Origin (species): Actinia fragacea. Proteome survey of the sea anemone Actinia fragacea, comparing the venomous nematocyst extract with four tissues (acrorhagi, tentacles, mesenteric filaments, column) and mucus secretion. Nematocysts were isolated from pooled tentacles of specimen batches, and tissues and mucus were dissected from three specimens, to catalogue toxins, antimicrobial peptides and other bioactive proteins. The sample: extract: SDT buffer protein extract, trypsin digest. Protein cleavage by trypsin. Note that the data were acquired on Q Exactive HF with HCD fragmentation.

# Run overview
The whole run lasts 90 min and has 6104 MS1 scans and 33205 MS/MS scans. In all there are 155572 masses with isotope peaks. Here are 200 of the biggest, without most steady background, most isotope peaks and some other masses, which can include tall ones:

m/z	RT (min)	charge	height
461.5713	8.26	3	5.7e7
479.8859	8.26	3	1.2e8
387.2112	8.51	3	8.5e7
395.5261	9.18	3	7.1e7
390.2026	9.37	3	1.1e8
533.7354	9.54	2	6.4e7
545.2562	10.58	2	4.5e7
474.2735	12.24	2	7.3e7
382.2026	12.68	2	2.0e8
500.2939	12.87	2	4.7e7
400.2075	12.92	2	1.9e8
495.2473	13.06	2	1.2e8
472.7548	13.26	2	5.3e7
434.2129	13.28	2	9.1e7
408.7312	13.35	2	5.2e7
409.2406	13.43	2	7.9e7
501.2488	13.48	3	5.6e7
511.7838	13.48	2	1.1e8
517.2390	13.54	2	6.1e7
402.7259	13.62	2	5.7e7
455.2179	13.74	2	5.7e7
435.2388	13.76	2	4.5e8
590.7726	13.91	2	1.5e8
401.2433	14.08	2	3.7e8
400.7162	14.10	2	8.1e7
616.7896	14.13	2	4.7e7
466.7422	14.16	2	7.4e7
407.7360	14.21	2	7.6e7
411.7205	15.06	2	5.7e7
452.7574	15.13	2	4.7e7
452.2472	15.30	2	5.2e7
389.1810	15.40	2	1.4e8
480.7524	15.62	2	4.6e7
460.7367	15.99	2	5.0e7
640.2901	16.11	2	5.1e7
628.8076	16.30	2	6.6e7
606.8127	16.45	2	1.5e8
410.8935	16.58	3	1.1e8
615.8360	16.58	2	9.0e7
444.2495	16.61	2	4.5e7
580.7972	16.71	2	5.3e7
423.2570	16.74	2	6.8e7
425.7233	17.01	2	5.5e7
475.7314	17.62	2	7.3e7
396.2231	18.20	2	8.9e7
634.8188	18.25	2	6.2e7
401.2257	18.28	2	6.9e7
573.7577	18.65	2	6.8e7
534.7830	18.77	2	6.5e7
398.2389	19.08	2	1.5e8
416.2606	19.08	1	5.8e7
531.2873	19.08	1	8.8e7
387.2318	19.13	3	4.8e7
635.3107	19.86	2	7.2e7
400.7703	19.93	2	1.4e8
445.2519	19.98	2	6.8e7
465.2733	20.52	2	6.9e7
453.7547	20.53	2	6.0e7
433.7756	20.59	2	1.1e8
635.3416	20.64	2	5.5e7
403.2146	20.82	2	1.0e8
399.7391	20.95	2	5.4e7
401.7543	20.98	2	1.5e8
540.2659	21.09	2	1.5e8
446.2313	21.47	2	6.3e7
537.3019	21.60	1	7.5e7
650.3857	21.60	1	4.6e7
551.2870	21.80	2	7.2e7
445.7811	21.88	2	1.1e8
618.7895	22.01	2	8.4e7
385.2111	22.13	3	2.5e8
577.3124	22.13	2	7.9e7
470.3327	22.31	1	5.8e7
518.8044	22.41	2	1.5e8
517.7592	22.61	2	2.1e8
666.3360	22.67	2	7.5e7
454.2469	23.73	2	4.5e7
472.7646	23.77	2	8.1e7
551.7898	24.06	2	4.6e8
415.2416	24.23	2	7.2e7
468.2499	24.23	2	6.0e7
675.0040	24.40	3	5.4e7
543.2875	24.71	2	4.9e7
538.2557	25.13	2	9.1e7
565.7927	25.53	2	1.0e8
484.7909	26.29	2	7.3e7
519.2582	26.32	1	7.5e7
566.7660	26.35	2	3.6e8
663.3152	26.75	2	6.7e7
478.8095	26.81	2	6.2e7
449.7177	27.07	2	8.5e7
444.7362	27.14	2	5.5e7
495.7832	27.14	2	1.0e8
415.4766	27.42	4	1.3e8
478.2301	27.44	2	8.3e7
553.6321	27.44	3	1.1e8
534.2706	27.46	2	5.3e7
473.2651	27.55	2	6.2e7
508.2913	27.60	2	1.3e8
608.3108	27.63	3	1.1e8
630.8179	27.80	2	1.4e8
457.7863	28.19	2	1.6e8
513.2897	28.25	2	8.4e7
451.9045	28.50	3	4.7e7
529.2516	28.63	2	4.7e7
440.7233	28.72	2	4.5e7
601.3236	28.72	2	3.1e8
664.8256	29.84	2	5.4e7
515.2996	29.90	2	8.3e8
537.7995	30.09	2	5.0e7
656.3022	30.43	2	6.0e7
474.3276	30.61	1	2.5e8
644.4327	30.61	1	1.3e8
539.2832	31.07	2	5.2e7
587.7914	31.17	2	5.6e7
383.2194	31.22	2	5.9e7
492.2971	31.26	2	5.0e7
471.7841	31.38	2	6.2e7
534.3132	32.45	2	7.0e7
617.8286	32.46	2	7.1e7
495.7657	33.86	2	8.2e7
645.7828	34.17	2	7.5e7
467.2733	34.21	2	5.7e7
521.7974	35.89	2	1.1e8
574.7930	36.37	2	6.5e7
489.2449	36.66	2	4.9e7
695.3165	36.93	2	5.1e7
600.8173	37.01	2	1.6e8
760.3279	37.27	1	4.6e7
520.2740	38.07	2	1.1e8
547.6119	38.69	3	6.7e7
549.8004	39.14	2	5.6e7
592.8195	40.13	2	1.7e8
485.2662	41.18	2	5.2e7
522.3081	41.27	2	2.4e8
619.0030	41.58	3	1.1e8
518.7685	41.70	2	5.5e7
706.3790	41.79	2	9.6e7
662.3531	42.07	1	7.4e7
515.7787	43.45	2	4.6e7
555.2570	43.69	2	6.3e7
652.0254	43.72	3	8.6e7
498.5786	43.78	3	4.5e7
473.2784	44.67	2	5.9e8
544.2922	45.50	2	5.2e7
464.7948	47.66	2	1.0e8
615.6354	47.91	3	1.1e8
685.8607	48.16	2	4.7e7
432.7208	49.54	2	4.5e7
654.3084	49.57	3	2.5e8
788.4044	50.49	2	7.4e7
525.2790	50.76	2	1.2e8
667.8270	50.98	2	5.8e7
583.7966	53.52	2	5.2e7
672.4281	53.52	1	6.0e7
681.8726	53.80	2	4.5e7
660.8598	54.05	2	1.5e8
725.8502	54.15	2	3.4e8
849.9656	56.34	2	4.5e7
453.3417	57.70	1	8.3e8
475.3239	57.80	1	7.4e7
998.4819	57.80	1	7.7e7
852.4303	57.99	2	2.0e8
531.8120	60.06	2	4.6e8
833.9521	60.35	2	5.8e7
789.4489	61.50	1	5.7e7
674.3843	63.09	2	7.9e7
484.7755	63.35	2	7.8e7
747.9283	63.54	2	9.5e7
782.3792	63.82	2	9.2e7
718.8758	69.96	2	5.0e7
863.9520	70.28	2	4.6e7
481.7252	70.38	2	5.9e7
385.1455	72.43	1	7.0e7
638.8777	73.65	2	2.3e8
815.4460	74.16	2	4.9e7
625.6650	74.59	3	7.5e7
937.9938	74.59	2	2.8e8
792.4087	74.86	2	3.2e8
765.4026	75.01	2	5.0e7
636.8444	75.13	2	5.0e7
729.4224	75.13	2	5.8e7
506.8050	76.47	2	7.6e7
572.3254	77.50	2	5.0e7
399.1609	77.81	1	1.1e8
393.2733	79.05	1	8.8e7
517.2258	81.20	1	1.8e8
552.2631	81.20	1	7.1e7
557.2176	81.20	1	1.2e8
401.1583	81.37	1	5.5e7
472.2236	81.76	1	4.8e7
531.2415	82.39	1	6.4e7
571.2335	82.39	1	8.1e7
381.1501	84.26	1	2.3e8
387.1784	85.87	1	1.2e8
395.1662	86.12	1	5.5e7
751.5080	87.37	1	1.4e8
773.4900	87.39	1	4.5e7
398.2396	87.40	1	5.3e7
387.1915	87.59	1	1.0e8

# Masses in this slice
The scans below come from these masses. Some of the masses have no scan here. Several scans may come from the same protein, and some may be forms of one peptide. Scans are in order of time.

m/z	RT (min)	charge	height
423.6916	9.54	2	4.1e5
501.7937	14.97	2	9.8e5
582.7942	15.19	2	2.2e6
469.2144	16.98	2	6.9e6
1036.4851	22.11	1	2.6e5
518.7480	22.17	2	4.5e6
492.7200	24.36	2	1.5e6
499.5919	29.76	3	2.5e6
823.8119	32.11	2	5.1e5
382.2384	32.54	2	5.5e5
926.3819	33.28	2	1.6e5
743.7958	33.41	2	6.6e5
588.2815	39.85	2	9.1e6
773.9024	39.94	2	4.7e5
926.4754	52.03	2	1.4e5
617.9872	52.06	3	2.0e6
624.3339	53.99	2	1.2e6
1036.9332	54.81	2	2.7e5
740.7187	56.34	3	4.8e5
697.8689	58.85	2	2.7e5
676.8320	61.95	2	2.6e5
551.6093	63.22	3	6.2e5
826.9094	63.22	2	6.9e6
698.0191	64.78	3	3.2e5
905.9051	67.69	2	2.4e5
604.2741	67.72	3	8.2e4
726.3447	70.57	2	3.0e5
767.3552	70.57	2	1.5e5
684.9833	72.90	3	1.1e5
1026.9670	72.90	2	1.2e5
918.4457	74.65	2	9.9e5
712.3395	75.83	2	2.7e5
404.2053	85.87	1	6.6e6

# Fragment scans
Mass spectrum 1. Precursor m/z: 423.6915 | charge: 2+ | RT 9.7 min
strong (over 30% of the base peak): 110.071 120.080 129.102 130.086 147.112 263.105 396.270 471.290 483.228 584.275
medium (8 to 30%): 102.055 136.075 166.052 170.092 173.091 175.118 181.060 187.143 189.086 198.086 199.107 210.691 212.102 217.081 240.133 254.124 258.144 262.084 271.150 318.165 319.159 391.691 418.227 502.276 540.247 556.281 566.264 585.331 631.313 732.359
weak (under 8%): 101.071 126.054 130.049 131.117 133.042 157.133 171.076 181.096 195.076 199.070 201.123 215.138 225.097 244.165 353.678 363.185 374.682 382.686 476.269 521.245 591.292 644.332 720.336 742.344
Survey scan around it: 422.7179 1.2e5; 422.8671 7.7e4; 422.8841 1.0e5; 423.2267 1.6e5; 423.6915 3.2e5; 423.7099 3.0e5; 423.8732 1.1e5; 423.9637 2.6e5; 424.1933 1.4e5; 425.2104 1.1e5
Putative peptide: NRPDTPM[+15.9949] (good)
Source protein: Uncharacterized protein LOC116290139 (LOC116290139, A0A6P8H980, Actinia tenebrosa)
Explained peaks: y1 +M[+15.9949] at 166.052, y2 +P at 263.105, b2 +NR at 271.150, b4 +PD at 483.228, b5 +T at 584.275, y1-CH4SO at 102.055, y2-CH4SO at 199.107, b2-NH3 at 254.124, b5-H2O at 566.264, a5 at 556.281, precursor-CH4SO++ at 391.691

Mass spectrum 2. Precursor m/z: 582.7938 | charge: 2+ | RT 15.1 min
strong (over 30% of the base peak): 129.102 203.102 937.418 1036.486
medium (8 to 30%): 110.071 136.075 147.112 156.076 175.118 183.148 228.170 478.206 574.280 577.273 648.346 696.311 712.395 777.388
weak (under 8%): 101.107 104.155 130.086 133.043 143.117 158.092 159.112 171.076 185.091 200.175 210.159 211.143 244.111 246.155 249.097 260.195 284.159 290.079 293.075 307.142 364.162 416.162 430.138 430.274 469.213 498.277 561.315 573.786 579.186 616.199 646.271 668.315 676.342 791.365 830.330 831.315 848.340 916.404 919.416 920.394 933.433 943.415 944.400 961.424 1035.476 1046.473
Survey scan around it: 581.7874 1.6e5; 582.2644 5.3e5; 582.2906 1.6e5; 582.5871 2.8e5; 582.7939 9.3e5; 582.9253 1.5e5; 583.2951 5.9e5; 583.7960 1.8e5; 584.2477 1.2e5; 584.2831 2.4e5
Putative peptide: KVC[+57.0215]ESMAIAR (firm)
Source protein: Uncharacterized protein LOC116290139 (LOC116290139, A0A6P8H980, Actinia tenebrosa)
Explained peaks: y1 +R at 175.118, y2 +A at 246.155, y4 +AI at 430.274, y5 +M at 561.315, y6 +S at 648.346, y7 +E at 777.388, y8 +C[+57.0215] at 937.418, y8++ at 469.213, y9 +V at 1036.486, b2 +KV at 228.170, y1-NH3 at 158.092, y8-H2O at 919.416, y8-NH3 at 920.394, b2-H2O at 210.159, b2-NH3 at 211.143, a1 at 101.107, a2 at 200.175, precursor-H2O++ at 573.786, precursor-NH3++ at 574.280, C[+57.0215]E internal at 290.079, Imm-C(cam) at 133.043

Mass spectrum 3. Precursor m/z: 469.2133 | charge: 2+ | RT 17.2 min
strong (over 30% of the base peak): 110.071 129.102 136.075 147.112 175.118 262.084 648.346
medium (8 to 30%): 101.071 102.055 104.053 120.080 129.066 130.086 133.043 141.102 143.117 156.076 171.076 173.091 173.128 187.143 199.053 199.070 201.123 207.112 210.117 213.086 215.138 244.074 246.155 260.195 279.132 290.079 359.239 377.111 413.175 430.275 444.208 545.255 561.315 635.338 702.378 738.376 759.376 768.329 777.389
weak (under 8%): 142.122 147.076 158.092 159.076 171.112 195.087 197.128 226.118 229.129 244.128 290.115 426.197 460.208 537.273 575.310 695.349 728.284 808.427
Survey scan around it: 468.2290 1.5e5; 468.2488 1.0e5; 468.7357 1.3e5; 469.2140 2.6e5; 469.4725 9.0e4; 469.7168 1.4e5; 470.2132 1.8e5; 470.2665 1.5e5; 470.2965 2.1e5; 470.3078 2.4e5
Compared with scan 2, this peptide measures about 227.16 Da lighter. Recurring here: scan 2's y1, y2, y4, y5, y6 and y7.
Putative peptide: C[+57.0215]ESMAIAR (firm)
Source protein: Uncharacterized protein LOC116290139 (LOC116290139, A0A6P8H980, Actinia tenebrosa)
Explained peaks: y1 +R at 175.118, y2 +A at 246.155, y3 +I at 359.239, y4 +A at 430.275, y5 +M at 561.315, y6 +S at 648.346, y7 +E at 777.389, b2 +C[+57.0215]E at 290.079, b3 +S at 377.111, y1-NH3 at 158.092, y2-NH3 at 229.129, y7-H2O at 759.376, a1 at 133.043, a2 at 262.084, precursor-H2O++ at 460.208, SMA internal at 290.115, Imm-E at 102.055, Imm-M at 104.053

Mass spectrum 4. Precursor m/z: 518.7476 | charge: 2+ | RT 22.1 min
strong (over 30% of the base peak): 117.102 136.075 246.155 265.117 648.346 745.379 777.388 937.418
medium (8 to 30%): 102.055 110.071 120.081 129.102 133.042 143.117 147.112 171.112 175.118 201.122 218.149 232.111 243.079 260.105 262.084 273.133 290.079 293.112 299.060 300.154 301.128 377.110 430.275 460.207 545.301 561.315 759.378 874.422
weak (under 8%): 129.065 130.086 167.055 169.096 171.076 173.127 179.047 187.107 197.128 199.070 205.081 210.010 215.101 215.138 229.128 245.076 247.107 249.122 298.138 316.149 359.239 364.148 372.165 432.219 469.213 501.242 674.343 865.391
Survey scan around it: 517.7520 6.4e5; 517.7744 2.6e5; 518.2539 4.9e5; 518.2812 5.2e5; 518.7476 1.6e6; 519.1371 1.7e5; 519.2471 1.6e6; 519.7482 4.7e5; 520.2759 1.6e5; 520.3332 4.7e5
Against scan 3, the neutral mass is about 99.07 Da heavier. Recurring here: scan 3's y1, y2, y3, y4, y5, y6 and y7.
Putative peptide: VC[+57.0215]ESMAIAR (firm)
Source protein: Uncharacterized protein LOC116290139 (LOC116290139, A0A6P8H980, Actinia tenebrosa)
Explained peaks: y1 +R at 175.118, y2 +A at 246.155, y3 +I at 359.239, y4 +A at 430.275, y5 +M at 561.315, y6 +S at 648.346, y7 +E at 777.388, y8 +C[+57.0215] at 937.418, y8++ at 469.213, b2 +VC[+57.0215] at 260.105, y2-NH3 at 229.128, y7-H2O at 759.378, y8-H2O++ at 460.207, a2 at 232.111, C[+57.0215]ES internal at 377.110, Imm-E at 102.055, Imm-C(cam) at 133.042

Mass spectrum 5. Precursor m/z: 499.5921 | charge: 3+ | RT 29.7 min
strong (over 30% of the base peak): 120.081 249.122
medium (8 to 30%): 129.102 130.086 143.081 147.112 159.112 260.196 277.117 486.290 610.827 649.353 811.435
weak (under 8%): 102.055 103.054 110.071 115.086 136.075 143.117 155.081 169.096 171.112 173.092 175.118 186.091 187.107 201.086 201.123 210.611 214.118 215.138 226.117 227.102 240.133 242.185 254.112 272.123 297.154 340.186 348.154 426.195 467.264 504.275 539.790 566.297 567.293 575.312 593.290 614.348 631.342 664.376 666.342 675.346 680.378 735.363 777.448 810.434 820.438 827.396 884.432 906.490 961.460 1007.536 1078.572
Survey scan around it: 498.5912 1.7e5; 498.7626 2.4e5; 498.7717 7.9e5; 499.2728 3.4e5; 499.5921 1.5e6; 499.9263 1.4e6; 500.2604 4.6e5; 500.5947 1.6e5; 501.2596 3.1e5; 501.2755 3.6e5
Putative peptide: FEAAATEKYPELK (firm)
Source protein: Uncharacterized protein LOC116290139 (LOC116290139, A0A6P8H980, Actinia tenebrosa)
Explained peaks: y1 +K at 147.112, y2 +L at 260.196, y4 +PE at 486.290, y5 +Y at 649.353, y6 +K at 777.448, y7 +E at 906.490, y8 +T at 1007.536, y8++ at 504.275, y9 +A at 1078.572, y9++ at 539.790, y10++ +A at 575.312, y11++ +A at 610.827, y12++ +E at 675.346, b2 +FE at 277.117, b3 +A at 348.154, y1-H2O at 129.102, y1-NH3 at 130.086, y2-H2O at 242.185, y5-H2O at 631.342, y12-H2O++ at 666.342, a2 at 249.122, AA-CO internal at 115.086, AA internal at 143.081, AT-H2O internal at 155.081, AT internal at 173.092, EA internal at 201.086, AAA internal at 214.118, PE internal at 227.102, EAA-H2O internal at 254.112, EAA internal at 272.123, PEL internal at 340.186, Imm-E at 102.055, Imm-F at 120.081, Imm-Y at 136.075

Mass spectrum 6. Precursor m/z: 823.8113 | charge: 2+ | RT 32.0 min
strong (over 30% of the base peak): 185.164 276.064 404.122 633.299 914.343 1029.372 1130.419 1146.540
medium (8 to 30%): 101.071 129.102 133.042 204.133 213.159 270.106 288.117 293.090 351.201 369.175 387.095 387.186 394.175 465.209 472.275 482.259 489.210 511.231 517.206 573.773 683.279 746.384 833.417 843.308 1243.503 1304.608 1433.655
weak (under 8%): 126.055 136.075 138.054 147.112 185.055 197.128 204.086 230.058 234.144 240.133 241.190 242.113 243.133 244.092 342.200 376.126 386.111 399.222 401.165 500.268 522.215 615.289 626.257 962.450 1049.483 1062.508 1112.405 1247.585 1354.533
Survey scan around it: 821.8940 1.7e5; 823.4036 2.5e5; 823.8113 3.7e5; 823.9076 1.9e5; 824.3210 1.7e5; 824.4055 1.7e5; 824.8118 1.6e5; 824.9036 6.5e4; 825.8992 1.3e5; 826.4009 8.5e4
Putative peptide: C[+57.0215]DQITDAC[+57.0215]GDC[+57.0215]FGK (firm)
Source protein: Uncharacterized protein LOC116290139 (LOC116290139, A0A6P8H980, Actinia tenebrosa)
Explained peaks: y1 +K at 147.112, y2 +G at 204.133, y3 +F at 351.201, y4 +C[+57.0215] at 511.231, y5 +D at 626.257, y6 +G at 683.279, y7 +C[+57.0215] at 843.308, y8 +A at 914.343, y9 +D at 1029.372, y10 +T at 1130.419, y11 +I at 1243.503, b2 +C[+57.0215]D at 276.064, b3 +Q at 404.122, b4 +I at 517.206, y1-H2O at 129.102, y10-H2O at 1112.405, y12-NH3 at 1354.533, b3-H2O at 386.111, b3-NH3 at 387.095, a1 at 133.042, a3 at 376.126, a4 at 489.210, DQ internal at 244.092, TDA-H2O internal at 270.106, TDA internal at 288.117, Imm-Q at 101.071

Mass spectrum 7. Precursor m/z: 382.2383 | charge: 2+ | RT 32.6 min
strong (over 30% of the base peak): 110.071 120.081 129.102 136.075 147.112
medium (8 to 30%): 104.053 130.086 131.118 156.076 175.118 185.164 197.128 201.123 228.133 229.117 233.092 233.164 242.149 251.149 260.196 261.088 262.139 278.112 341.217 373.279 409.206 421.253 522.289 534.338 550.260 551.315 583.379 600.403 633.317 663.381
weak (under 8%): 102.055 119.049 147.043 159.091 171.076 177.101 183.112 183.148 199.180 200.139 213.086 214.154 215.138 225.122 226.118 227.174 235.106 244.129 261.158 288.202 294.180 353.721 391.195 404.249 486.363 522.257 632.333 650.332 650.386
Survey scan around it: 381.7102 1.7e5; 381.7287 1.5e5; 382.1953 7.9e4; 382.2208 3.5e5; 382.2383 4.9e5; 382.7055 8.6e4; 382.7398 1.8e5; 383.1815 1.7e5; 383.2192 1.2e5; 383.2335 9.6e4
Putative peptide: IVFSGIK (good)
Source protein: Sushi, von Willebrand factor type A, EGF and pentraxin domain-containing protein 1-like isoform X1 (LOC116286217, A0A6P8GYC5, Actinia tenebrosa)
Explained peaks: y1 +K at 147.112, y2 +I at 260.196, y4 +SG at 404.249, y5 +F at 551.315, y6 +V at 650.386, y1-H2O at 129.102, y1-NH3 at 130.086, a2 at 185.164, VFSG internal at 391.195, Imm-F at 120.081

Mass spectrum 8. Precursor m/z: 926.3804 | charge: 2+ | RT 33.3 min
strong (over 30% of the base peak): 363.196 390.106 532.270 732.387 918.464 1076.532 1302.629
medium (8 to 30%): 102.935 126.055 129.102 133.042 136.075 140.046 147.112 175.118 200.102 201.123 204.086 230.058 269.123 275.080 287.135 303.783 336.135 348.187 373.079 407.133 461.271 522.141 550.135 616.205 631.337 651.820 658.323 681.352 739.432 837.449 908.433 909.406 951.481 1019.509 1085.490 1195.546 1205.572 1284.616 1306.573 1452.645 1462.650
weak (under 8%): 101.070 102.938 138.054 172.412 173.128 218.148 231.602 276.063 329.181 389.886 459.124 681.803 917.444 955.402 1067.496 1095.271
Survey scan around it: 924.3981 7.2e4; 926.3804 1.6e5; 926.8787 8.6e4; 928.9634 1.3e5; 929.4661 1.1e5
Putative peptide: C[+57.0215]NDC[+57.0215]PEGTWTVGQEAK (firm)
Source protein: Sushi, von Willebrand factor type A, EGF and pentraxin domain-containing protein 1-like isoform X1 (LOC116286217, A0A6P8GYC5, Actinia tenebrosa)
Explained peaks: y1 +K at 147.112, y2 +A at 218.148, y5 +GQE at 532.270, y6 +V at 631.337, y7 +T at 732.387, y8 +W at 918.464, y9 +T at 1019.509, y10 +G at 1076.532, y11 +E at 1205.572, y12 +P at 1302.629, y12++ at 651.820, y13 +C[+57.0215] at 1462.650, b2 +C[+57.0215]N at 275.080, b3 +D at 390.106, b4 +C[+57.0215] at 550.135, y1-H2O at 129.102, y2-NH3 at 201.123, y3-H2O at 329.181, y12-H2O at 1284.616, b3-NH3 at 373.079, a1 at 133.042, a4 at 522.141, DC[+57.0215] internal at 276.063, Imm-Q at 101.070

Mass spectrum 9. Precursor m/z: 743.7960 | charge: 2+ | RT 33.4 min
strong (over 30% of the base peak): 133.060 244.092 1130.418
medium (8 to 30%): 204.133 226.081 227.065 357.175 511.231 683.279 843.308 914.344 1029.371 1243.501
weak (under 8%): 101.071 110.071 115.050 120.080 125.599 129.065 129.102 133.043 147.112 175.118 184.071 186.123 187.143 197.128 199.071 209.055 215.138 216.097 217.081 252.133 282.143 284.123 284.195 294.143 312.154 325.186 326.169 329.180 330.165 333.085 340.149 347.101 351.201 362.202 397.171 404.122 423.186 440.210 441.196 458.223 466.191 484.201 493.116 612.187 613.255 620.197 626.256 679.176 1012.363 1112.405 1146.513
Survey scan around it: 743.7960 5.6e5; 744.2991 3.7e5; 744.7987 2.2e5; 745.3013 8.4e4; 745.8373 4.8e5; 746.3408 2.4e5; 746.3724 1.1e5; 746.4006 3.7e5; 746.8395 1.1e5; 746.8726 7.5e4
Relative to scan 6, this peptide measures about 160.03 Da lighter. Recurring here: that scan's y4, y5, y6, y7, y8, y9, y10 and y11. Moved by the same mass: that scan's b3 to 244.092 (b2 here), b4 to 357.175 (b3 here).
Putative peptide: DQITDAC[+57.0215]GDC[+57.0215]FGK (firm)
Source protein: Uncharacterized protein LOC116290139 (LOC116290139, A0A6P8H980, Actinia tenebrosa)
Explained peaks: y1 +K at 147.112, y2 +G at 204.133, y3 +F at 351.201, y4 +C[+57.0215] at 511.231, y5 +D at 626.256, y6 +G at 683.279, y7 +C[+57.0215] at 843.308, y8 +A at 914.344, y9 +D at 1029.371, y10 +T at 1130.418, y11 +I at 1243.501, b2 +DQ at 244.092, b3 +I at 357.175, b4 +T at 458.223, y1-H2O at 129.102, y2-H2O at 186.123, y10-H2O at 1112.405, y11-H2O++ at 613.255, b2-H2O at 226.081, b2-NH3 at 227.065, b3-NH3 at 340.149, b4-H2O at 440.210, b4-NH3 at 441.196, a2 at 216.097, a3 at 329.180, IT-CO internal at 187.143, IT-H2O internal at 197.128, TD-H2O internal at 199.071, IT internal at 215.138, TD internal at 217.081, ITD-H2O internal at 312.154, ITD internal at 330.165, C[+57.0215]GD internal at 333.085, DAC[+57.0215] internal at 347.101, DAC[+57.0215]G internal at 404.122, C[+57.0215]GDC[+57.0215] internal at 493.116, Imm-Q at 101.071, Imm-F at 120.080, Imm-C(cam) at 133.043

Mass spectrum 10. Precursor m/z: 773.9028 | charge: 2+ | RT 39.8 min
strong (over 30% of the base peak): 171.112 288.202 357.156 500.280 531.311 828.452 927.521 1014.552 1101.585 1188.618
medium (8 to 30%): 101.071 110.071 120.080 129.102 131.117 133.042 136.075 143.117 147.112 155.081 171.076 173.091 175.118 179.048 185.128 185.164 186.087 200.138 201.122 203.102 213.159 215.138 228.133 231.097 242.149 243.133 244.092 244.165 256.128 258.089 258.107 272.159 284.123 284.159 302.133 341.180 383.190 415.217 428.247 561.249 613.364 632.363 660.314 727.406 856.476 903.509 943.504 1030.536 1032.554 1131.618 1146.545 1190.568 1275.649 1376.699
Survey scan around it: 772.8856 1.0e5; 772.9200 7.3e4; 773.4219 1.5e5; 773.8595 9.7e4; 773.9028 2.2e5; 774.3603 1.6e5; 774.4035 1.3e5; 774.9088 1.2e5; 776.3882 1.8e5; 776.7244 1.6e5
Putative peptide: VATSSSSVTNIPDLR (firm)
Source protein: Sushi, von Willebrand factor type A, EGF and pentraxin domain-containing protein 1-like isoform X1 (LOC116286217, A0A6P8GYC5, Actinia tenebrosa)
Explained peaks: y1 +R at 175.118, y2 +L at 288.202, y4 +PD at 500.280, y5 +I at 613.364, y6 +N at 727.406, y7 +T at 828.452, y8 +V at 927.521, y9 +S at 1014.552, y10 +S at 1101.585, y11 +S at 1188.618, y12 +S at 1275.649, y13 +T at 1376.699, b2 +VA at 171.112, b3 +T at 272.159, b4-H2O at 341.180, a2 at 143.117, a3 at 244.165, AT-H2O internal at 155.081, AT internal at 173.091, NI-CO internal at 200.138, VT internal at 201.122, NI internal at 228.133, VTNI internal at 428.247

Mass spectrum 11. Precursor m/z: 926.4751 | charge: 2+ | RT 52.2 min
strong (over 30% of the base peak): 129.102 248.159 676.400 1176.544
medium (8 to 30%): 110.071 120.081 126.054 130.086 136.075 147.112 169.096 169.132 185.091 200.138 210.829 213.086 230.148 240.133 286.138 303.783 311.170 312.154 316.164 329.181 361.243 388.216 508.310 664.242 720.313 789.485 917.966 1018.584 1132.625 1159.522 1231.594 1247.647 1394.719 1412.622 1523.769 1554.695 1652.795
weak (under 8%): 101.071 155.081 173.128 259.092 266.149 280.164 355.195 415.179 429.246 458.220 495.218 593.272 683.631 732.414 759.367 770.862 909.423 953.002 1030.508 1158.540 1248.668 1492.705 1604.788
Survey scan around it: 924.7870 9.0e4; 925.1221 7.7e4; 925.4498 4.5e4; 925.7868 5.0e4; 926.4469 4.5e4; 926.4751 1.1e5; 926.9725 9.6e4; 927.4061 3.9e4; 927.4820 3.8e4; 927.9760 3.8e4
Putative peptide: AKEEFDNTQLPAFLTK (firm)
Source protein: Uncharacterized protein LOC116290139 (LOC116290139, A0A6P8H980, Actinia tenebrosa)
Explained peaks: y1 +K at 147.112, y2 +T at 248.159, y3 +L at 361.243, y4 +F at 508.310, y6 +PA at 676.400, y7 +L at 789.485, y9 +TQ at 1018.584, y10 +N at 1132.625, y11 +D at 1247.647, y12 +F at 1394.719, y13 +E at 1523.769, y14 +E at 1652.795, b2 +AK at 200.138, b3 +E at 329.181, b4 +E at 458.220, b6 +FD at 720.313, b10 at 1176.544, b14 at 1604.788, y1-H2O at 129.102, y1-NH3 at 130.086, y2-H2O at 230.148, b3-H2O at 311.170, b3-NH3 at 312.154, b10-H2O at 1158.540, b10-NH3 at 1159.522, precursor-NH3++ at 917.966, PA internal at 169.096, EE internal at 259.092, PAF internal at 316.164, LPAF internal at 429.246, Imm-Q at 101.071, Imm-F at 120.081

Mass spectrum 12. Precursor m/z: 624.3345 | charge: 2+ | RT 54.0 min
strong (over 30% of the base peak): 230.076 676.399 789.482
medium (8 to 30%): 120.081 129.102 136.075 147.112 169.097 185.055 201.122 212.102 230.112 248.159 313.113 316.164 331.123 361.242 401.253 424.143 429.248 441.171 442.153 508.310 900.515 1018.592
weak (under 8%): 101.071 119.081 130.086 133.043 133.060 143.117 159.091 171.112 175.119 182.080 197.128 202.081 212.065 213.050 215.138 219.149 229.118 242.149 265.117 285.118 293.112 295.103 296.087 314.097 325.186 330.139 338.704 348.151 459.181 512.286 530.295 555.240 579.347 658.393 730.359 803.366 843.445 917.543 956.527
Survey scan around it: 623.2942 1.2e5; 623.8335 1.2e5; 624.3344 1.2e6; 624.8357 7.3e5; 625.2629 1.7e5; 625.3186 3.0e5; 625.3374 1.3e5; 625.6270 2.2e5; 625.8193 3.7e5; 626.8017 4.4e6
Compared with scan 11, the neutral mass is about 604.28 Da lighter. The peaks in common include that scan's y1, y2, y3, y4, y6, y7 and y9.
Putative peptide: DNTQLPAFLTK (firm)
Source protein: Uncharacterized protein LOC116290139 (LOC116290139, A0A6P8H980, Actinia tenebrosa)
Explained peaks: y1 +K at 147.112, y2 +T at 248.159, y3 +L at 361.242, y4 +F at 508.310, y5 +A at 579.347, y6 +P at 676.399, y6++ at 338.704, y7 +L at 789.482, y8 +Q at 917.543, y9 +T at 1018.592, b2 +DN at 230.076, b3 +T at 331.123, b4 +Q at 459.181, y1-H2O at 129.102, y1-NH3 at 130.086, y6-H2O at 658.393, y8-NH3 at 900.515, b2-H2O at 212.065, b2-NH3 at 213.050, b3-H2O at 313.113, b3-NH3 at 314.097, b4-H2O at 441.171, b4-NH3 at 442.153, b5-NH3 at 555.240, a2 at 202.081, PA internal at 169.097, LT-H2O internal at 197.128, TQ-H2O internal at 212.102, LT internal at 215.138, TQ internal at 230.112, QL internal at 242.149, PAF internal at 316.164, LPAF internal at 429.248, PAFLT internal at 530.295, Imm-Q at 101.071, Imm-F at 120.081

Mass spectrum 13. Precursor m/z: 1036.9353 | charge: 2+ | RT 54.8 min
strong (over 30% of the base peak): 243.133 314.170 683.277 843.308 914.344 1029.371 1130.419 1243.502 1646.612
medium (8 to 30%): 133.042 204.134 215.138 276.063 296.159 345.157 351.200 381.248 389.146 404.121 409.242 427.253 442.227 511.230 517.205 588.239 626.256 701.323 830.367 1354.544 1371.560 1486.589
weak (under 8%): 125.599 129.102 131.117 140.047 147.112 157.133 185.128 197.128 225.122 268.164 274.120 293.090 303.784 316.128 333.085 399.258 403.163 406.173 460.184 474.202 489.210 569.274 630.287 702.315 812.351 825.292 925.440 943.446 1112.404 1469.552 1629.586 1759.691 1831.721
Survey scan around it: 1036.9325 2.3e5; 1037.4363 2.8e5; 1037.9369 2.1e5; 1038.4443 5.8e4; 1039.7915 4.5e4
Relative to scan 6, this peptide measures about 426.25 Da heavier. The peaks in common include scan 6's y4, y5, y6, y7, y8, y9, y10 and y11. Shifted by that mass: that scan's b2 to 702.315 (b6 here), b3 to 830.367 (b7 here), b4 to 943.446 (b8 here).
Putative peptide: EIALC[+57.0215]DQITDAC[+57.0215]GDC[+57.0215]FGK (firm)
Source protein: Uncharacterized protein LOC116290139 (LOC116290139, A0A6P8H980, Actinia tenebrosa)
Explained peaks: y1 +K at 147.112, y2 +G at 204.134, y3 +F at 351.200, y4 +C[+57.0215] at 511.230, y5 +D at 626.256, y6 +G at 683.277, y7 +C[+57.0215] at 843.308, y8 +A at 914.344, y9 +D at 1029.371, y10 +T at 1130.419, y11 +I at 1243.502, y12 +Q at 1371.560, y13 +D at 1486.589, y14 +C[+57.0215] at 1646.612, y15 +L at 1759.691, b2 +EI at 243.133, b3 +A at 314.170, b4 +L at 427.253, b6 +C[+57.0215]D at 702.315, b7 +Q at 830.367, b8 +I at 943.446, y1-H2O at 129.102, y7-H2O at 825.292, y10-H2O at 1112.404, y12-NH3 at 1354.544, y13-NH3 at 1469.552, y14-NH3 at 1629.586, b2-H2O at 225.122, b3-H2O at 296.159, b4-H2O at 409.242, b5-H2O at 569.274, b7-H2O at 812.351, b8-H2O at 925.440, a2 at 215.138, a4 at 399.258, IA-CO internal at 157.133, IA internal at 185.128, LC[+57.0215] internal at 274.120, C[+57.0215]D internal at 276.063, C[+57.0215]GD internal at 333.085, ALC[+57.0215] internal at 345.157, LC[+57.0215]D internal at 389.146, C[+57.0215]DQ internal at 404.121, ALC[+57.0215]D internal at 460.184, LC[+57.0215]DQ internal at 517.205, Imm-C(cam) at 133.042

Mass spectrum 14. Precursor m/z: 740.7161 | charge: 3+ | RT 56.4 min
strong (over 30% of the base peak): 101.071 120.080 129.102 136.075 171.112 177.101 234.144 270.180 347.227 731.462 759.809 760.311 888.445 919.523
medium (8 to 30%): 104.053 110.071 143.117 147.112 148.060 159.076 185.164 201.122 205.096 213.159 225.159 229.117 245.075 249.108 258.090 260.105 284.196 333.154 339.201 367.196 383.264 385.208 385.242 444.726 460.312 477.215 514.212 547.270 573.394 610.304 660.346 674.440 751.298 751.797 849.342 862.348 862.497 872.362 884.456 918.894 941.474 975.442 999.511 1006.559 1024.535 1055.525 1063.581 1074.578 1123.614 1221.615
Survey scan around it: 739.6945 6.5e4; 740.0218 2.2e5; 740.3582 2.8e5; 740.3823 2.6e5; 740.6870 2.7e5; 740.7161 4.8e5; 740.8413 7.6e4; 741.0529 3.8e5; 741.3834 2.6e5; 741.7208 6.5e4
Putative peptide: KKQEGLSPMGYLPMLEVDGK (good)
Source protein: Uncharacterized protein LOC116290139 (LOC116290139, A0A6P8H980, Actinia tenebrosa)
Explained peaks: y1 +K at 147.112, y5 at 547.270, y6 +L at 660.346, y8 +PM at 888.445, y8++ at 444.726, y11 +GYL at 1221.615, b2++ +KK at 129.102, b11++ at 610.304, Imm-Q at 101.071, Imm-M at 104.053, Imm-Y at 136.075

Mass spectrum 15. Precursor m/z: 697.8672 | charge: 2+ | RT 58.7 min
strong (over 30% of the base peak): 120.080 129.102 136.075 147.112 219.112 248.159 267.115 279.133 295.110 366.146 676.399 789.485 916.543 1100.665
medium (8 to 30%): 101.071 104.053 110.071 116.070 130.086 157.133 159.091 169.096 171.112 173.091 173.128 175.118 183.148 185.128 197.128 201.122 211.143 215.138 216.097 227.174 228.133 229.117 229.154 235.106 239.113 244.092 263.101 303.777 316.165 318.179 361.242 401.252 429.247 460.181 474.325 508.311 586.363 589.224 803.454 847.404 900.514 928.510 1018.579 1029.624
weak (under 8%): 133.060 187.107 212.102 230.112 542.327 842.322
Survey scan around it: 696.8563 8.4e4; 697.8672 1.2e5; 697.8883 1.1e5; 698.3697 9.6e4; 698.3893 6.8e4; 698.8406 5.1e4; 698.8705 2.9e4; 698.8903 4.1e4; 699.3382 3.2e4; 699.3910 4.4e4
Relative to scan 12, the neutral mass is about 147.07 Da heavier. Recurring here: that scan's y1, y2, y3, y4, y6, y7 and y9.
Putative peptide: FDNTQLPAFLTK (firm)
Source protein: Uncharacterized protein LOC116290139 (LOC116290139, A0A6P8H980, Actinia tenebrosa)
Explained peaks: y1 +K at 147.112, y2 +T at 248.159, y3 +L at 361.242, y4 +F at 508.311, y6 +PA at 676.399, y7 +L at 789.485, y9 +TQ at 1018.579, b2 +FD at 263.101, y1-H2O at 129.102, y1-NH3 at 130.086, y8-NH3 at 900.514, b4-H2O at 460.181, b5-NH3 at 589.224, a2 at 235.106, PAF internal at 316.165, LPAF internal at 429.247, Imm-Q at 101.071, Imm-F at 120.080

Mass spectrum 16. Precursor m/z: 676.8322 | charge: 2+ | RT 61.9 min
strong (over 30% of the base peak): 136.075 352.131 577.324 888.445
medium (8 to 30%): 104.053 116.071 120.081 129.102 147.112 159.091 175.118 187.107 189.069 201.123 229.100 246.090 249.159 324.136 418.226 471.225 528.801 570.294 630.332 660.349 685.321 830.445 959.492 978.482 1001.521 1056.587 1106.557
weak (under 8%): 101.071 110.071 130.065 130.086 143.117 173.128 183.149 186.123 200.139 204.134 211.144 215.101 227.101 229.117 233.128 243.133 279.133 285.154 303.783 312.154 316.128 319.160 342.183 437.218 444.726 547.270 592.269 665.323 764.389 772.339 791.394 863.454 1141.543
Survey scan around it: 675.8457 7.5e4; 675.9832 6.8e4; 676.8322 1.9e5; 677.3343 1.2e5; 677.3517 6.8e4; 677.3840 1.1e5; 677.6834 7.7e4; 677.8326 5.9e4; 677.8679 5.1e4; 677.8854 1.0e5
Compared with scan 14, this peptide measures about 867.48 Da lighter. Recurring here: that scan's y1, y5, y6, y8 and y8++.
Putative peptide: MGYLPMLEVDGK (firm)
Source protein: Uncharacterized protein LOC116290139 (LOC116290139, A0A6P8H980, Actinia tenebrosa)
Explained peaks: y1 +K at 147.112, y2 +G at 204.134, y3 +D at 319.160, y4 +V at 418.226, y5 +E at 547.270, y6 +L at 660.349, y7 +M at 791.394, y8 +P at 888.445, y8++ at 444.726, y9 +L at 1001.521, b2 +MG at 189.069, b3 +Y at 352.131, y1-H2O at 129.102, y1-NH3 at 130.086, y2-H2O at 186.123, y2-NH3 at 187.107, a3 at 324.136, LP-CO internal at 183.149, EV-CO internal at 201.123, LP internal at 211.144, VD internal at 215.101, PM internal at 229.100, EV internal at 229.117, LE internal at 243.133, LPM internal at 342.183, PMLE internal at 471.225, PMLEV internal at 570.294, PMLEVD internal at 685.321, Imm-M at 104.053, Imm-Y at 136.075

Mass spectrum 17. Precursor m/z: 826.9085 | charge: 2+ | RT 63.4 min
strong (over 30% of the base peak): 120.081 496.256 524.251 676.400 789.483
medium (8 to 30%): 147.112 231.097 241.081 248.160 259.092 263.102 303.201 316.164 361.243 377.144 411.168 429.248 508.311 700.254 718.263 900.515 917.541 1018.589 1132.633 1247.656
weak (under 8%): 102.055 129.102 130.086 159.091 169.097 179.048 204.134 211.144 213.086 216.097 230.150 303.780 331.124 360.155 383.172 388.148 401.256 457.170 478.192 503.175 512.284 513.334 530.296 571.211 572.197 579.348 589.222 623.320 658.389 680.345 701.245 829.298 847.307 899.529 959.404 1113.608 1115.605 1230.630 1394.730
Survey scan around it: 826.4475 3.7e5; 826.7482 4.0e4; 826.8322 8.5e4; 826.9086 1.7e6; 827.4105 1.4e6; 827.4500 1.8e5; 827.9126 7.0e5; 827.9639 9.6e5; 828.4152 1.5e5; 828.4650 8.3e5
Compared with scan 11, this peptide measures about 199.13 Da lighter. Shared peaks include scan 11's y3, y4, y6, y7, y9, y10, y11 and y12. Moved by the same mass: scan 11's b4 to 259.092 (b2 here).
Putative peptide: EEFDNTQLPAFLTK (firm)
Source protein: Uncharacterized protein LOC116290139 (LOC116290139, A0A6P8H980, Actinia tenebrosa)
Explained peaks: y1 +K at 147.112, y2 +T at 248.160, y3 +L at 361.243, y4 +F at 508.311, y5 +A at 579.348, y6 +P at 676.400, y7 +L at 789.483, y8 +Q at 917.541, y9 +T at 1018.589, y10 +N at 1132.633, y11 +D at 1247.656, y12 +F at 1394.730, b2 +EE at 259.092, y1-H2O at 129.102, y1-NH3 at 130.086, y2-H2O at 230.150, y6-H2O at 658.389, y8-H2O at 899.529, y8-NH3 at 900.515, y10-NH3 at 1115.605, y11-NH3 at 1230.630, b2-H2O at 241.081, b3-H2O at 388.148, b4-H2O at 503.175, b6-H2O at 718.263, b7-NH3 at 847.307, b8-H2O at 959.404, a1 at 102.055, a2 at 231.097, PA internal at 169.097, LP internal at 211.144, NT internal at 216.097, FD internal at 263.102, PAF internal at 316.164, DNT internal at 331.124, FDN internal at 377.144, LPAF internal at 429.248, FDNT internal at 478.192, PAFLT internal at 530.296, Imm-F at 120.081

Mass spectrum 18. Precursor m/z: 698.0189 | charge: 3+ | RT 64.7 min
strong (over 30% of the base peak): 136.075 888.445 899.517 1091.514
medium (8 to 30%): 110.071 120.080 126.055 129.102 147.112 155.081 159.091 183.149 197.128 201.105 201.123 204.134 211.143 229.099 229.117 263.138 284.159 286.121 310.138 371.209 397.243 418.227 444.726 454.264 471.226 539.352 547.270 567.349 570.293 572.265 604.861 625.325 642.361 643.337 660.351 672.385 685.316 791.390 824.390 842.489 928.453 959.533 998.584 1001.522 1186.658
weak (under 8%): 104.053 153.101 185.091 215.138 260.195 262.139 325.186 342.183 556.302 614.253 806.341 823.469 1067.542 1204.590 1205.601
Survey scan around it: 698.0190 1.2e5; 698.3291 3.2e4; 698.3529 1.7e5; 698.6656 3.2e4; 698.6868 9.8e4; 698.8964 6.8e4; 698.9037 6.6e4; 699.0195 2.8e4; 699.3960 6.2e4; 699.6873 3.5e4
Compared with scan 14, this peptide measures about 128.09 Da lighter. Recurring here: that scan's y1, y5, y6, y8 and y8++.
Putative peptide: KQEGLSPMGYLPMLEVDGK (firm)
Source protein: Uncharacterized protein LOC116290139 (LOC116290139, A0A6P8H980, Actinia tenebrosa)
Explained peaks: y1 +K at 147.112, y2 +G at 204.134, y4 +VD at 418.227, y5 +E at 547.270, y6 +L at 660.351, y7 +M at 791.390, y8 +P at 888.445, y8++ at 444.726, y9 +L at 1001.522, b5 at 556.302, b6 +S at 643.337, b9 +PMG at 928.453, b10 +Y at 1091.514, b11 +L at 1204.590, y1-H2O at 129.102, y4-NH3++ at 201.105, b2-H2O++ at 120.080, b3-NH3++ at 185.091, b6-H2O at 625.325, LP-CO internal at 183.149, LS internal at 201.123, LP internal at 211.143, PM internal at 229.099, EV internal at 229.117, PMG internal at 286.121, LPM internal at 342.183, PMLE internal at 471.226, PMLEV internal at 570.293, PMLEVD internal at 685.316, Imm-M at 104.053, Imm-Y at 136.075, b11 M+1 at 1205.601

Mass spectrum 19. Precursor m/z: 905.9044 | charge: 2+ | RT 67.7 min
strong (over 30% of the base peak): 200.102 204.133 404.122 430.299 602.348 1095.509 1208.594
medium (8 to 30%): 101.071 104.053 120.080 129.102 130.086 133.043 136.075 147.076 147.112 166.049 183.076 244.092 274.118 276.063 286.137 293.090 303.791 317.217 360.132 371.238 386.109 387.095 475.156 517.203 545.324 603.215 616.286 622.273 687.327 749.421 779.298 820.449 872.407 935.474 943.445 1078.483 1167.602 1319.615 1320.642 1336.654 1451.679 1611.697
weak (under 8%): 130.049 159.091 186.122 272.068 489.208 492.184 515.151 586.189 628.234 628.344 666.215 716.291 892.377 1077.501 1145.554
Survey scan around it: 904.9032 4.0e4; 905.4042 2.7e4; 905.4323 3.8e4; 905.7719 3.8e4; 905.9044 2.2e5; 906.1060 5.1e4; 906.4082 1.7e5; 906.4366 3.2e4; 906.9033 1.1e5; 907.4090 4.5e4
Putative peptide: AQC[+57.0215]DQIC[+57.0215]DAFGDLLGK (firm)
Source protein: Uncharacterized protein LOC116290139 (LOC116290139, A0A6P8H980, Actinia tenebrosa)
Explained peaks: y1 +K at 147.112, y2 +G at 204.133, y3 +L at 317.217, y4 +L at 430.299, y5 +D at 545.324, y6 +G at 602.348, y7 +F at 749.421, y8 +A at 820.449, y9 +D at 935.474, y10 +C[+57.0215] at 1095.509, y11 +I at 1208.594, y12 +Q at 1336.654, y13 +D at 1451.679, y14 +C[+57.0215] at 1611.697, b2 +AQ at 200.102, b3 +C[+57.0215] at 360.132, b4 +D at 475.156, b5 +Q at 603.215, b6 +I at 716.291, y1-H2O at 129.102, y1-NH3 at 130.086, y2-H2O at 186.122, y10-H2O at 1077.501, y10-NH3 at 1078.483, y12-NH3 at 1319.615, b2-NH3 at 183.076, b5-NH3 at 586.189, DQ internal at 244.092, C[+57.0215]D internal at 276.063, GDL internal at 286.137, QC[+57.0215]D internal at 404.122, C[+57.0215]DQI internal at 517.203, Imm-Q at 101.071, Imm-F at 120.080, Imm-C(cam) at 133.043

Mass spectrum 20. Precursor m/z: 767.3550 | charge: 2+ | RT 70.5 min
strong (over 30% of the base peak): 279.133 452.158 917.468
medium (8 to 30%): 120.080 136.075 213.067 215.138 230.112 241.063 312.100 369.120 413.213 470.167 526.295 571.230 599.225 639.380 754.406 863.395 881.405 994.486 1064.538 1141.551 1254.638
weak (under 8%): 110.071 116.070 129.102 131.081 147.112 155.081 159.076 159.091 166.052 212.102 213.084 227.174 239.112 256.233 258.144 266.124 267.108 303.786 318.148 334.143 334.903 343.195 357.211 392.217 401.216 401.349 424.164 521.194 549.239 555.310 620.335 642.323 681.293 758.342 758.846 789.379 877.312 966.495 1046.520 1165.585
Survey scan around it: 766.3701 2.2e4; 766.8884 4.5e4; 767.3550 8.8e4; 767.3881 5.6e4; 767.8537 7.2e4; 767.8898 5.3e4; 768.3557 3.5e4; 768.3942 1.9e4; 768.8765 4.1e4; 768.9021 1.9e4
Putative peptide: C[+39.9949]PAGTFYDLLHEK (fair)
Source protein: Sushi, von Willebrand factor type A, EGF and pentraxin domain-containing protein 1-like isoform X1 (LOC116286217, A0A6P8GYC5, Actinia tenebrosa), if the peptide is right
Explained peaks: y1 +K at 147.112, y3 +HE at 413.213, y4 +L at 526.295, y5 +L at 639.380, y6 +D at 754.406, y7 +Y at 917.468, y8 +F at 1064.538, y9 +T at 1165.585, b2 +C[+39.9949]P at 241.063, b3 +A at 312.100, b4 +G at 369.120, b5 +T at 470.167, y1-H2O at 129.102, y2-H2O at 258.144, y8-H2O at 1046.520, b5-H2O at 452.158, b6-H2O at 599.225, b8-H2O at 877.312, a2 at 213.067, precursor-H2O++ at 758.342, precursor-NH3++ at 758.846, GT-CO internal at 131.081, GT internal at 159.076, AGT-H2O internal at 212.102, LL internal at 227.174, AGT internal at 230.112, HE-CO internal at 239.112, HE internal at 267.108, Imm-H at 110.071, Imm-F at 120.080, Imm-Y at 136.075

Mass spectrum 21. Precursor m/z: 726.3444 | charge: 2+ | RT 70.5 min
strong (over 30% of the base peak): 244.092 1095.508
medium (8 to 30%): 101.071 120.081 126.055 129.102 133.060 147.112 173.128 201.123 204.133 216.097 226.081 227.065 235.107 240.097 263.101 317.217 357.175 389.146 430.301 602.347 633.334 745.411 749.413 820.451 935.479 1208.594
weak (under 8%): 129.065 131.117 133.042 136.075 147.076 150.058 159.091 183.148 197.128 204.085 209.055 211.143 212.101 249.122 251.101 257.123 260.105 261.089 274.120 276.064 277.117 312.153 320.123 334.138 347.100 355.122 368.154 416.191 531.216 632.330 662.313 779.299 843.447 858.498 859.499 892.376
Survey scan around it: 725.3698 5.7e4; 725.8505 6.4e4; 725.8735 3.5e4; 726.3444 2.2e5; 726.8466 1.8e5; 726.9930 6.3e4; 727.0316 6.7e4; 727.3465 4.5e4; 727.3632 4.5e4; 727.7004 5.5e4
Against scan 19, this peptide measures about 359.12 Da lighter. Recurring here: scan 19's y3, y4, y6, y7, y8, y9, y10 and y11. Moved by the same mass: scan 19's b5 to 244.092 (b2 here), b6 to 357.175 (b3 here).
Putative peptide: DQIC[+57.0215]DAFGDLLGK (firm)
Source protein: Uncharacterized protein LOC116290139 (LOC116290139, A0A6P8H980, Actinia tenebrosa)
Explained peaks: y1 +K at 147.112, y2 +G at 204.133, y3 +L at 317.217, y4 +L at 430.301, y6 +GD at 602.347, y7 +F at 749.413, y8 +A at 820.451, y9 +D at 935.479, y10 +C[+57.0215] at 1095.508, y11 +I at 1208.594, b2 +DQ at 244.092, b3 +I at 357.175, y1-H2O at 129.102, b2-H2O at 226.081, b2-NH3 at 227.065, a2 at 216.097, IC[+57.0215] internal at 274.120, C[+57.0215]D internal at 276.064, FGD internal at 320.123, DAF internal at 334.138, C[+57.0215]DA internal at 347.100, IC[+57.0215]D internal at 389.146, Imm-Q at 101.071, Imm-F at 120.081, Imm-C(cam) at 133.042

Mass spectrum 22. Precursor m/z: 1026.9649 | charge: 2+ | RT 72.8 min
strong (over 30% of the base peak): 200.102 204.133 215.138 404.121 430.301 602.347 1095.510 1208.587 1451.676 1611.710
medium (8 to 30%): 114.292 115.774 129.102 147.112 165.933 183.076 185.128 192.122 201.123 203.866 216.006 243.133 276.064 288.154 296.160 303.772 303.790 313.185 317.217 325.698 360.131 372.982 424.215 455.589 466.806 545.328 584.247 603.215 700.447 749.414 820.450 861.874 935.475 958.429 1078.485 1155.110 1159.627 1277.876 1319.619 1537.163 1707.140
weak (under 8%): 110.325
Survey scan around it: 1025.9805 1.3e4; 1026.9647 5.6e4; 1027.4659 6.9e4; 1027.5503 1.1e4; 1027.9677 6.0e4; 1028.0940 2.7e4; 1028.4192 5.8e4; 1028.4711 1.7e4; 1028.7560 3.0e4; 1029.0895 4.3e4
Against scan 19, this peptide measures about 242.12 Da heavier. Shared peaks include that scan's y6, y7, y8, y9, y10, y11, y13 and y14. Shifted by that mass: that scan's b6 to 958.429 (b8 here).
Putative peptide: EIAQC[+57.0215]DQIC[+57.0215]DAFGDLLGK (firm)
Source protein: Uncharacterized protein LOC116290139 (LOC116290139, A0A6P8H980, Actinia tenebrosa)
Explained peaks: y1 +K at 147.112, y2 +G at 204.133, y3 +L at 317.217, y4 +L at 430.301, y5 +D at 545.328, y6 +G at 602.347, y7 +F at 749.414, y8 +A at 820.450, y9 +D at 935.475, y10 +C[+57.0215] at 1095.510, y11 +I at 1208.587, y13 +DQ at 1451.676, y14 +C[+57.0215] at 1611.710, b2 +EI at 243.133, b8 at 958.429, y1-H2O at 129.102, y10-NH3 at 1078.485, y12-NH3 at 1319.619, y15-NH3++ at 861.874, b3-H2O at 296.160, b4-H2O at 424.215, b5-H2O at 584.247, a2 at 215.138, IA internal at 185.128, AQ internal at 200.102, C[+57.0215]D internal at 276.064, IAQ internal at 313.185, AQC[+57.0215] internal at 360.131, QC[+57.0215]D internal at 404.121

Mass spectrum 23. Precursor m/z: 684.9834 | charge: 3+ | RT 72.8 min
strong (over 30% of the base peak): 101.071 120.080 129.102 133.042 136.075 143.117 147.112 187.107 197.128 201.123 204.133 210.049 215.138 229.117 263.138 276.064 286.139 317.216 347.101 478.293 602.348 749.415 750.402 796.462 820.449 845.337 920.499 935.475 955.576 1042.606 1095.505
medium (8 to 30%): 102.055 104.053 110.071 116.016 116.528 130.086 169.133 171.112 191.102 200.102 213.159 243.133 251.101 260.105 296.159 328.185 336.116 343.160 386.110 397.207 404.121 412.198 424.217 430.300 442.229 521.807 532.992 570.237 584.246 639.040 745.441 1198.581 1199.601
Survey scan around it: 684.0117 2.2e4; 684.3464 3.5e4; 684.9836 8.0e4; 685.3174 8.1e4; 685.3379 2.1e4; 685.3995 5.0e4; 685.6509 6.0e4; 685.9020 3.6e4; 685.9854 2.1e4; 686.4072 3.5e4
Same neutral mass as scan 22, in a different charge state and at about the same time. The peaks in common include that scan's y2, y3, y4, y6, y7, y8, y9 and y10.
Putative peptide: EIAQC[+57.0215]DQIC[+57.0215]DAFGDLLGK (firm)
Source protein: Uncharacterized protein LOC116290139 (LOC116290139, A0A6P8H980, Actinia tenebrosa)
Explained peaks: y1 +K at 147.112, y2 +G at 204.133, y3 +L at 317.216, y4 +L at 430.300, y6 +GD at 602.348, y7 +F at 749.415, y8 +A at 820.449, y9 +D at 935.475, y10 +C[+57.0215] at 1095.505, b2 +EI at 243.133, b4 +AQ at 442.229, b7 +C[+57.0215]DQ at 845.337, y1-H2O at 129.102, y1-NH3 at 130.086, y2-NH3 at 187.107, b3-H2O at 296.159, b4-H2O at 424.217, b5-H2O at 584.246, a1 at 102.055, a2 at 215.138, GDL internal at 286.139, C[+57.0215]DA internal at 347.101, QC[+57.0215]D internal at 404.121, Imm-Q at 101.071, Imm-F at 120.080, Imm-C(cam) at 133.042

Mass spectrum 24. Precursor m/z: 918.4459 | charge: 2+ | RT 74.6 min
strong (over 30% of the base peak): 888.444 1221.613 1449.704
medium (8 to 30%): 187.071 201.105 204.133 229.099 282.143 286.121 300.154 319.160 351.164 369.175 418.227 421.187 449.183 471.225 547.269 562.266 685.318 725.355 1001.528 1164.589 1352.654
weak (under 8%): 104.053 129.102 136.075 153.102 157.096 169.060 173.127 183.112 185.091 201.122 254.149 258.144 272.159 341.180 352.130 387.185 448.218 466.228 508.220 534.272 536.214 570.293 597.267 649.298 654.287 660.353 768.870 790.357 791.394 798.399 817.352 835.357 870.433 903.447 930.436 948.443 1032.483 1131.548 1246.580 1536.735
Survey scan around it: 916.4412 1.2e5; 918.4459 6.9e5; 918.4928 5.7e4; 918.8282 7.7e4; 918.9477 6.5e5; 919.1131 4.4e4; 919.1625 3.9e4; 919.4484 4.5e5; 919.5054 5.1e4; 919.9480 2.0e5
Relative to scan 18, the neutral mass is about 256.16 Da lighter. Shared peaks include that scan's y2, y4, y5, y6, y7, y8 and y9. Shifted by that mass: that scan's b6 to 387.185 (b4 here), b10 to 835.357 (b8 here), b11 to 948.443 (b9 here).
Putative peptide: EGLSPMGYLPMLEVDGK (firm)
Source protein: Uncharacterized protein LOC116290139 (LOC116290139, A0A6P8H980, Actinia tenebrosa)
Explained peaks: y2 +GK at 204.133, y3 +D at 319.160, y4 +V at 418.227, y5 +E at 547.269, y6 +L at 660.353, y7 +M at 791.394, y8 +P at 888.444, y9 +L at 1001.528, y10 +Y at 1164.589, y11 +G at 1221.613, y12 +M at 1352.654, y13 +P at 1449.704, y13++ at 725.355, y14 +S at 1536.735, y14++ at 768.870, b2 +EG at 187.071, b3 +L at 300.154, b4 +S at 387.185, b8 at 835.357, b9 +L at 948.443, y1-H2O at 129.102, y8-H2O at 870.433, b2-H2O at 169.060, b3-H2O at 282.143, b4-H2O at 369.175, b5-H2O at 466.228, b6-H2O at 597.267, b7-H2O at 654.287, b8-H2O at 817.352, b9-H2O at 930.436, a3 at 272.159, SP-CO internal at 157.096, LS-CO internal at 173.127, LS-H2O internal at 183.112, SP internal at 185.091, PM-CO internal at 201.105, LS internal at 201.122, PM internal at 229.099, GLS internal at 258.144, PMG internal at 286.121, MGY internal at 352.130, PMGY internal at 449.183, PMLE internal at 471.225, PMGYL internal at 562.266, PMLEV internal at 570.293, PMLEVD internal at 685.318, Imm-M at 104.053, Imm-Y at 136.075

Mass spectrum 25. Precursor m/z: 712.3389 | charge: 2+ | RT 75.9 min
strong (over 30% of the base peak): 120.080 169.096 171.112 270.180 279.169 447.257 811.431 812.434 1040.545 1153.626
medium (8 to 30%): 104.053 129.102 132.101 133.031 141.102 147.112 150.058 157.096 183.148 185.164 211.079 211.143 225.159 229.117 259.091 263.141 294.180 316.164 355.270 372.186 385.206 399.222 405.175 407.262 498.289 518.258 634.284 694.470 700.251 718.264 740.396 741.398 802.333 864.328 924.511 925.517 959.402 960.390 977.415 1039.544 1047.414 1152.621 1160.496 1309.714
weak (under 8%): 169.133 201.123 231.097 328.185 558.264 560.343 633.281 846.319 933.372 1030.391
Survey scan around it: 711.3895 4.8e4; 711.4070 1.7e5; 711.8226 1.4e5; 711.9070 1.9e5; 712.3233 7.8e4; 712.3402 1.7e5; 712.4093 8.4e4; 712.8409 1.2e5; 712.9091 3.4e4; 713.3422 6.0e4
Compared with scan 17, the neutral mass is about 229.14 Da lighter. Recurring here: that scan's b2. Shifted by that mass: scan 17's y3 to 132.101 (y1 here), y4 to 279.169 (y2 here), y6 to 447.257 (y4 here), y7 to 560.343 (y5 here).
Putative peptide: EEFDNTQLPAFL (good)
Source protein: Uncharacterized protein LOC116290139 (LOC116290139, A0A6P8H980, Actinia tenebrosa)
Explained peaks: y1 +L at 132.101, y2 +F at 279.169, y4 +PA at 447.257, y5 +L at 560.343, b2 +EE at 259.091, b7 at 864.328, b8 +L at 977.415, b6-H2O at 718.264, b7-H2O at 846.319, b8-H2O at 959.402, b8-NH3 at 960.390, a2 at 231.097, PAF internal at 316.164, Imm-F at 120.080

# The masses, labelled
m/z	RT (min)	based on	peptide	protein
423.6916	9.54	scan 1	NRPDTPM[+15.9949]	Uncharacterized protein LOC116290139 (A0A6P8H980)
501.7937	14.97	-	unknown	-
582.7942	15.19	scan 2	KVC[+57.0215]ESMAIAR	Uncharacterized protein LOC116290139 (A0A6P8H980)
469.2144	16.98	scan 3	C[+57.0215]ESMAIAR	Uncharacterized protein LOC116290139 (A0A6P8H980)
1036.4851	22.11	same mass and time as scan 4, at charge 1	VC[+57.0215]ESMAIAR	Uncharacterized protein LOC116290139 (A0A6P8H980)
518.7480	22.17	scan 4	VC[+57.0215]ESMAIAR	Uncharacterized protein LOC116290139 (A0A6P8H980)
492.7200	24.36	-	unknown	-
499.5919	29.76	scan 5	FEAAATEKYPELK	Uncharacterized protein LOC116290139 (A0A6P8H980)
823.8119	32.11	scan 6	C[+57.0215]DQITDAC[+57.0215]GDC[+57.0215]FGK	Uncharacterized protein LOC116290139 (A0A6P8H980)
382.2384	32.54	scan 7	IVFSGIK	Sushi, von Willebrand factor type A, EGF and pentraxin domain-containing protein 1-like isoform X1 (A0A6P8GYC5)
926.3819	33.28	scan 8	C[+57.0215]NDC[+57.0215]PEGTWTVGQEAK	Sushi, von Willebrand factor type A, EGF and pentraxin domain-containing protein 1-like isoform X1 (A0A6P8GYC5)
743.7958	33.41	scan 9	DQITDAC[+57.0215]GDC[+57.0215]FGK	Uncharacterized protein LOC116290139 (A0A6P8H980)
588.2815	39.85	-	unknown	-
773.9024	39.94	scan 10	VATSSSSVTNIPDLR	Sushi, von Willebrand factor type A, EGF and pentraxin domain-containing protein 1-like isoform X1 (A0A6P8GYC5)
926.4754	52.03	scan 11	AKEEFDNTQLPAFLTK	Uncharacterized protein LOC116290139 (A0A6P8H980)
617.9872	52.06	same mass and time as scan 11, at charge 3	AKEEFDNTQLPAFLTK	Uncharacterized protein LOC116290139 (A0A6P8H980)
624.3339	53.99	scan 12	DNTQLPAFLTK	Uncharacterized protein LOC116290139 (A0A6P8H980)
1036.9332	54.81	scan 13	EIALC[+57.0215]DQITDAC[+57.0215]GDC[+57.0215]FGK	Uncharacterized protein LOC116290139 (A0A6P8H980)
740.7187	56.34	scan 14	KKQEGLSPMGYLPMLEVDGK	Uncharacterized protein LOC116290139 (A0A6P8H980)
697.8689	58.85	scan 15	FDNTQLPAFLTK	Uncharacterized protein LOC116290139 (A0A6P8H980)
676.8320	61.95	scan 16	MGYLPMLEVDGK	Uncharacterized protein LOC116290139 (A0A6P8H980)
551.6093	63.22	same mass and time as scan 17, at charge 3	EEFDNTQLPAFLTK	Uncharacterized protein LOC116290139 (A0A6P8H980)
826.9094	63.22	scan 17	EEFDNTQLPAFLTK	Uncharacterized protein LOC116290139 (A0A6P8H980)
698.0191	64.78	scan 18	KQEGLSPMGYLPMLEVDGK	Uncharacterized protein LOC116290139 (A0A6P8H980)
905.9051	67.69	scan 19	AQC[+57.0215]DQIC[+57.0215]DAFGDLLGK	Uncharacterized protein LOC116290139 (A0A6P8H980)
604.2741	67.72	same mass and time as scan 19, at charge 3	AQC[+57.0215]DQIC[+57.0215]DAFGDLLGK	Uncharacterized protein LOC116290139 (A0A6P8H980)
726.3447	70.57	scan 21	DQIC[+57.0215]DAFGDLLGK	Uncharacterized protein LOC116290139 (A0A6P8H980)
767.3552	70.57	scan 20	C[+39.9949]PAGTFYDLLHEK (uncertain)	Sushi, von Willebrand factor type A, EGF and pentraxin domain-containing protein 1-like isoform X1 (A0A6P8GYC5), if the peptide is right
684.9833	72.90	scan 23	EIAQC[+57.0215]DQIC[+57.0215]DAFGDLLGK	Uncharacterized protein LOC116290139 (A0A6P8H980)
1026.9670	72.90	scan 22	EIAQC[+57.0215]DQIC[+57.0215]DAFGDLLGK	Uncharacterized protein LOC116290139 (A0A6P8H980)
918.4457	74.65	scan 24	EGLSPMGYLPMLEVDGK	Uncharacterized protein LOC116290139 (A0A6P8H980)
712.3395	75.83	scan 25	EEFDNTQLPAFL	Uncharacterized protein LOC116290139 (A0A6P8H980)
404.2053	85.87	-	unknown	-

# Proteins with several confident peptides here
- Scans 1, 2, 3, 4, 5, 6, 9, 11, 12, 13, 14, 15, 16, 17, 18, 19, 21, 22, 23, 24 and 25: 20 peptides of Uncharacterized protein LOC116290139 (LOC116290139, A0A6P8H980, Actinia tenebrosa). These scans cover residues 45-71, 86-103, 199-205, 268-287, 312-329, 345-360 and 394-406 of its 430 residues.
- Scans 7, 8 and 10: 3 peptides of Sushi, von Willebrand factor type A, EGF and pentraxin domain-containing protein 1-like isoform X1 (LOC116286217, A0A6P8GYC5, Actinia tenebrosa). These scans cover residues 996-1011, 1367-1381 and 2602-2608 of its 2761 residues. Scan 20 may belong here too.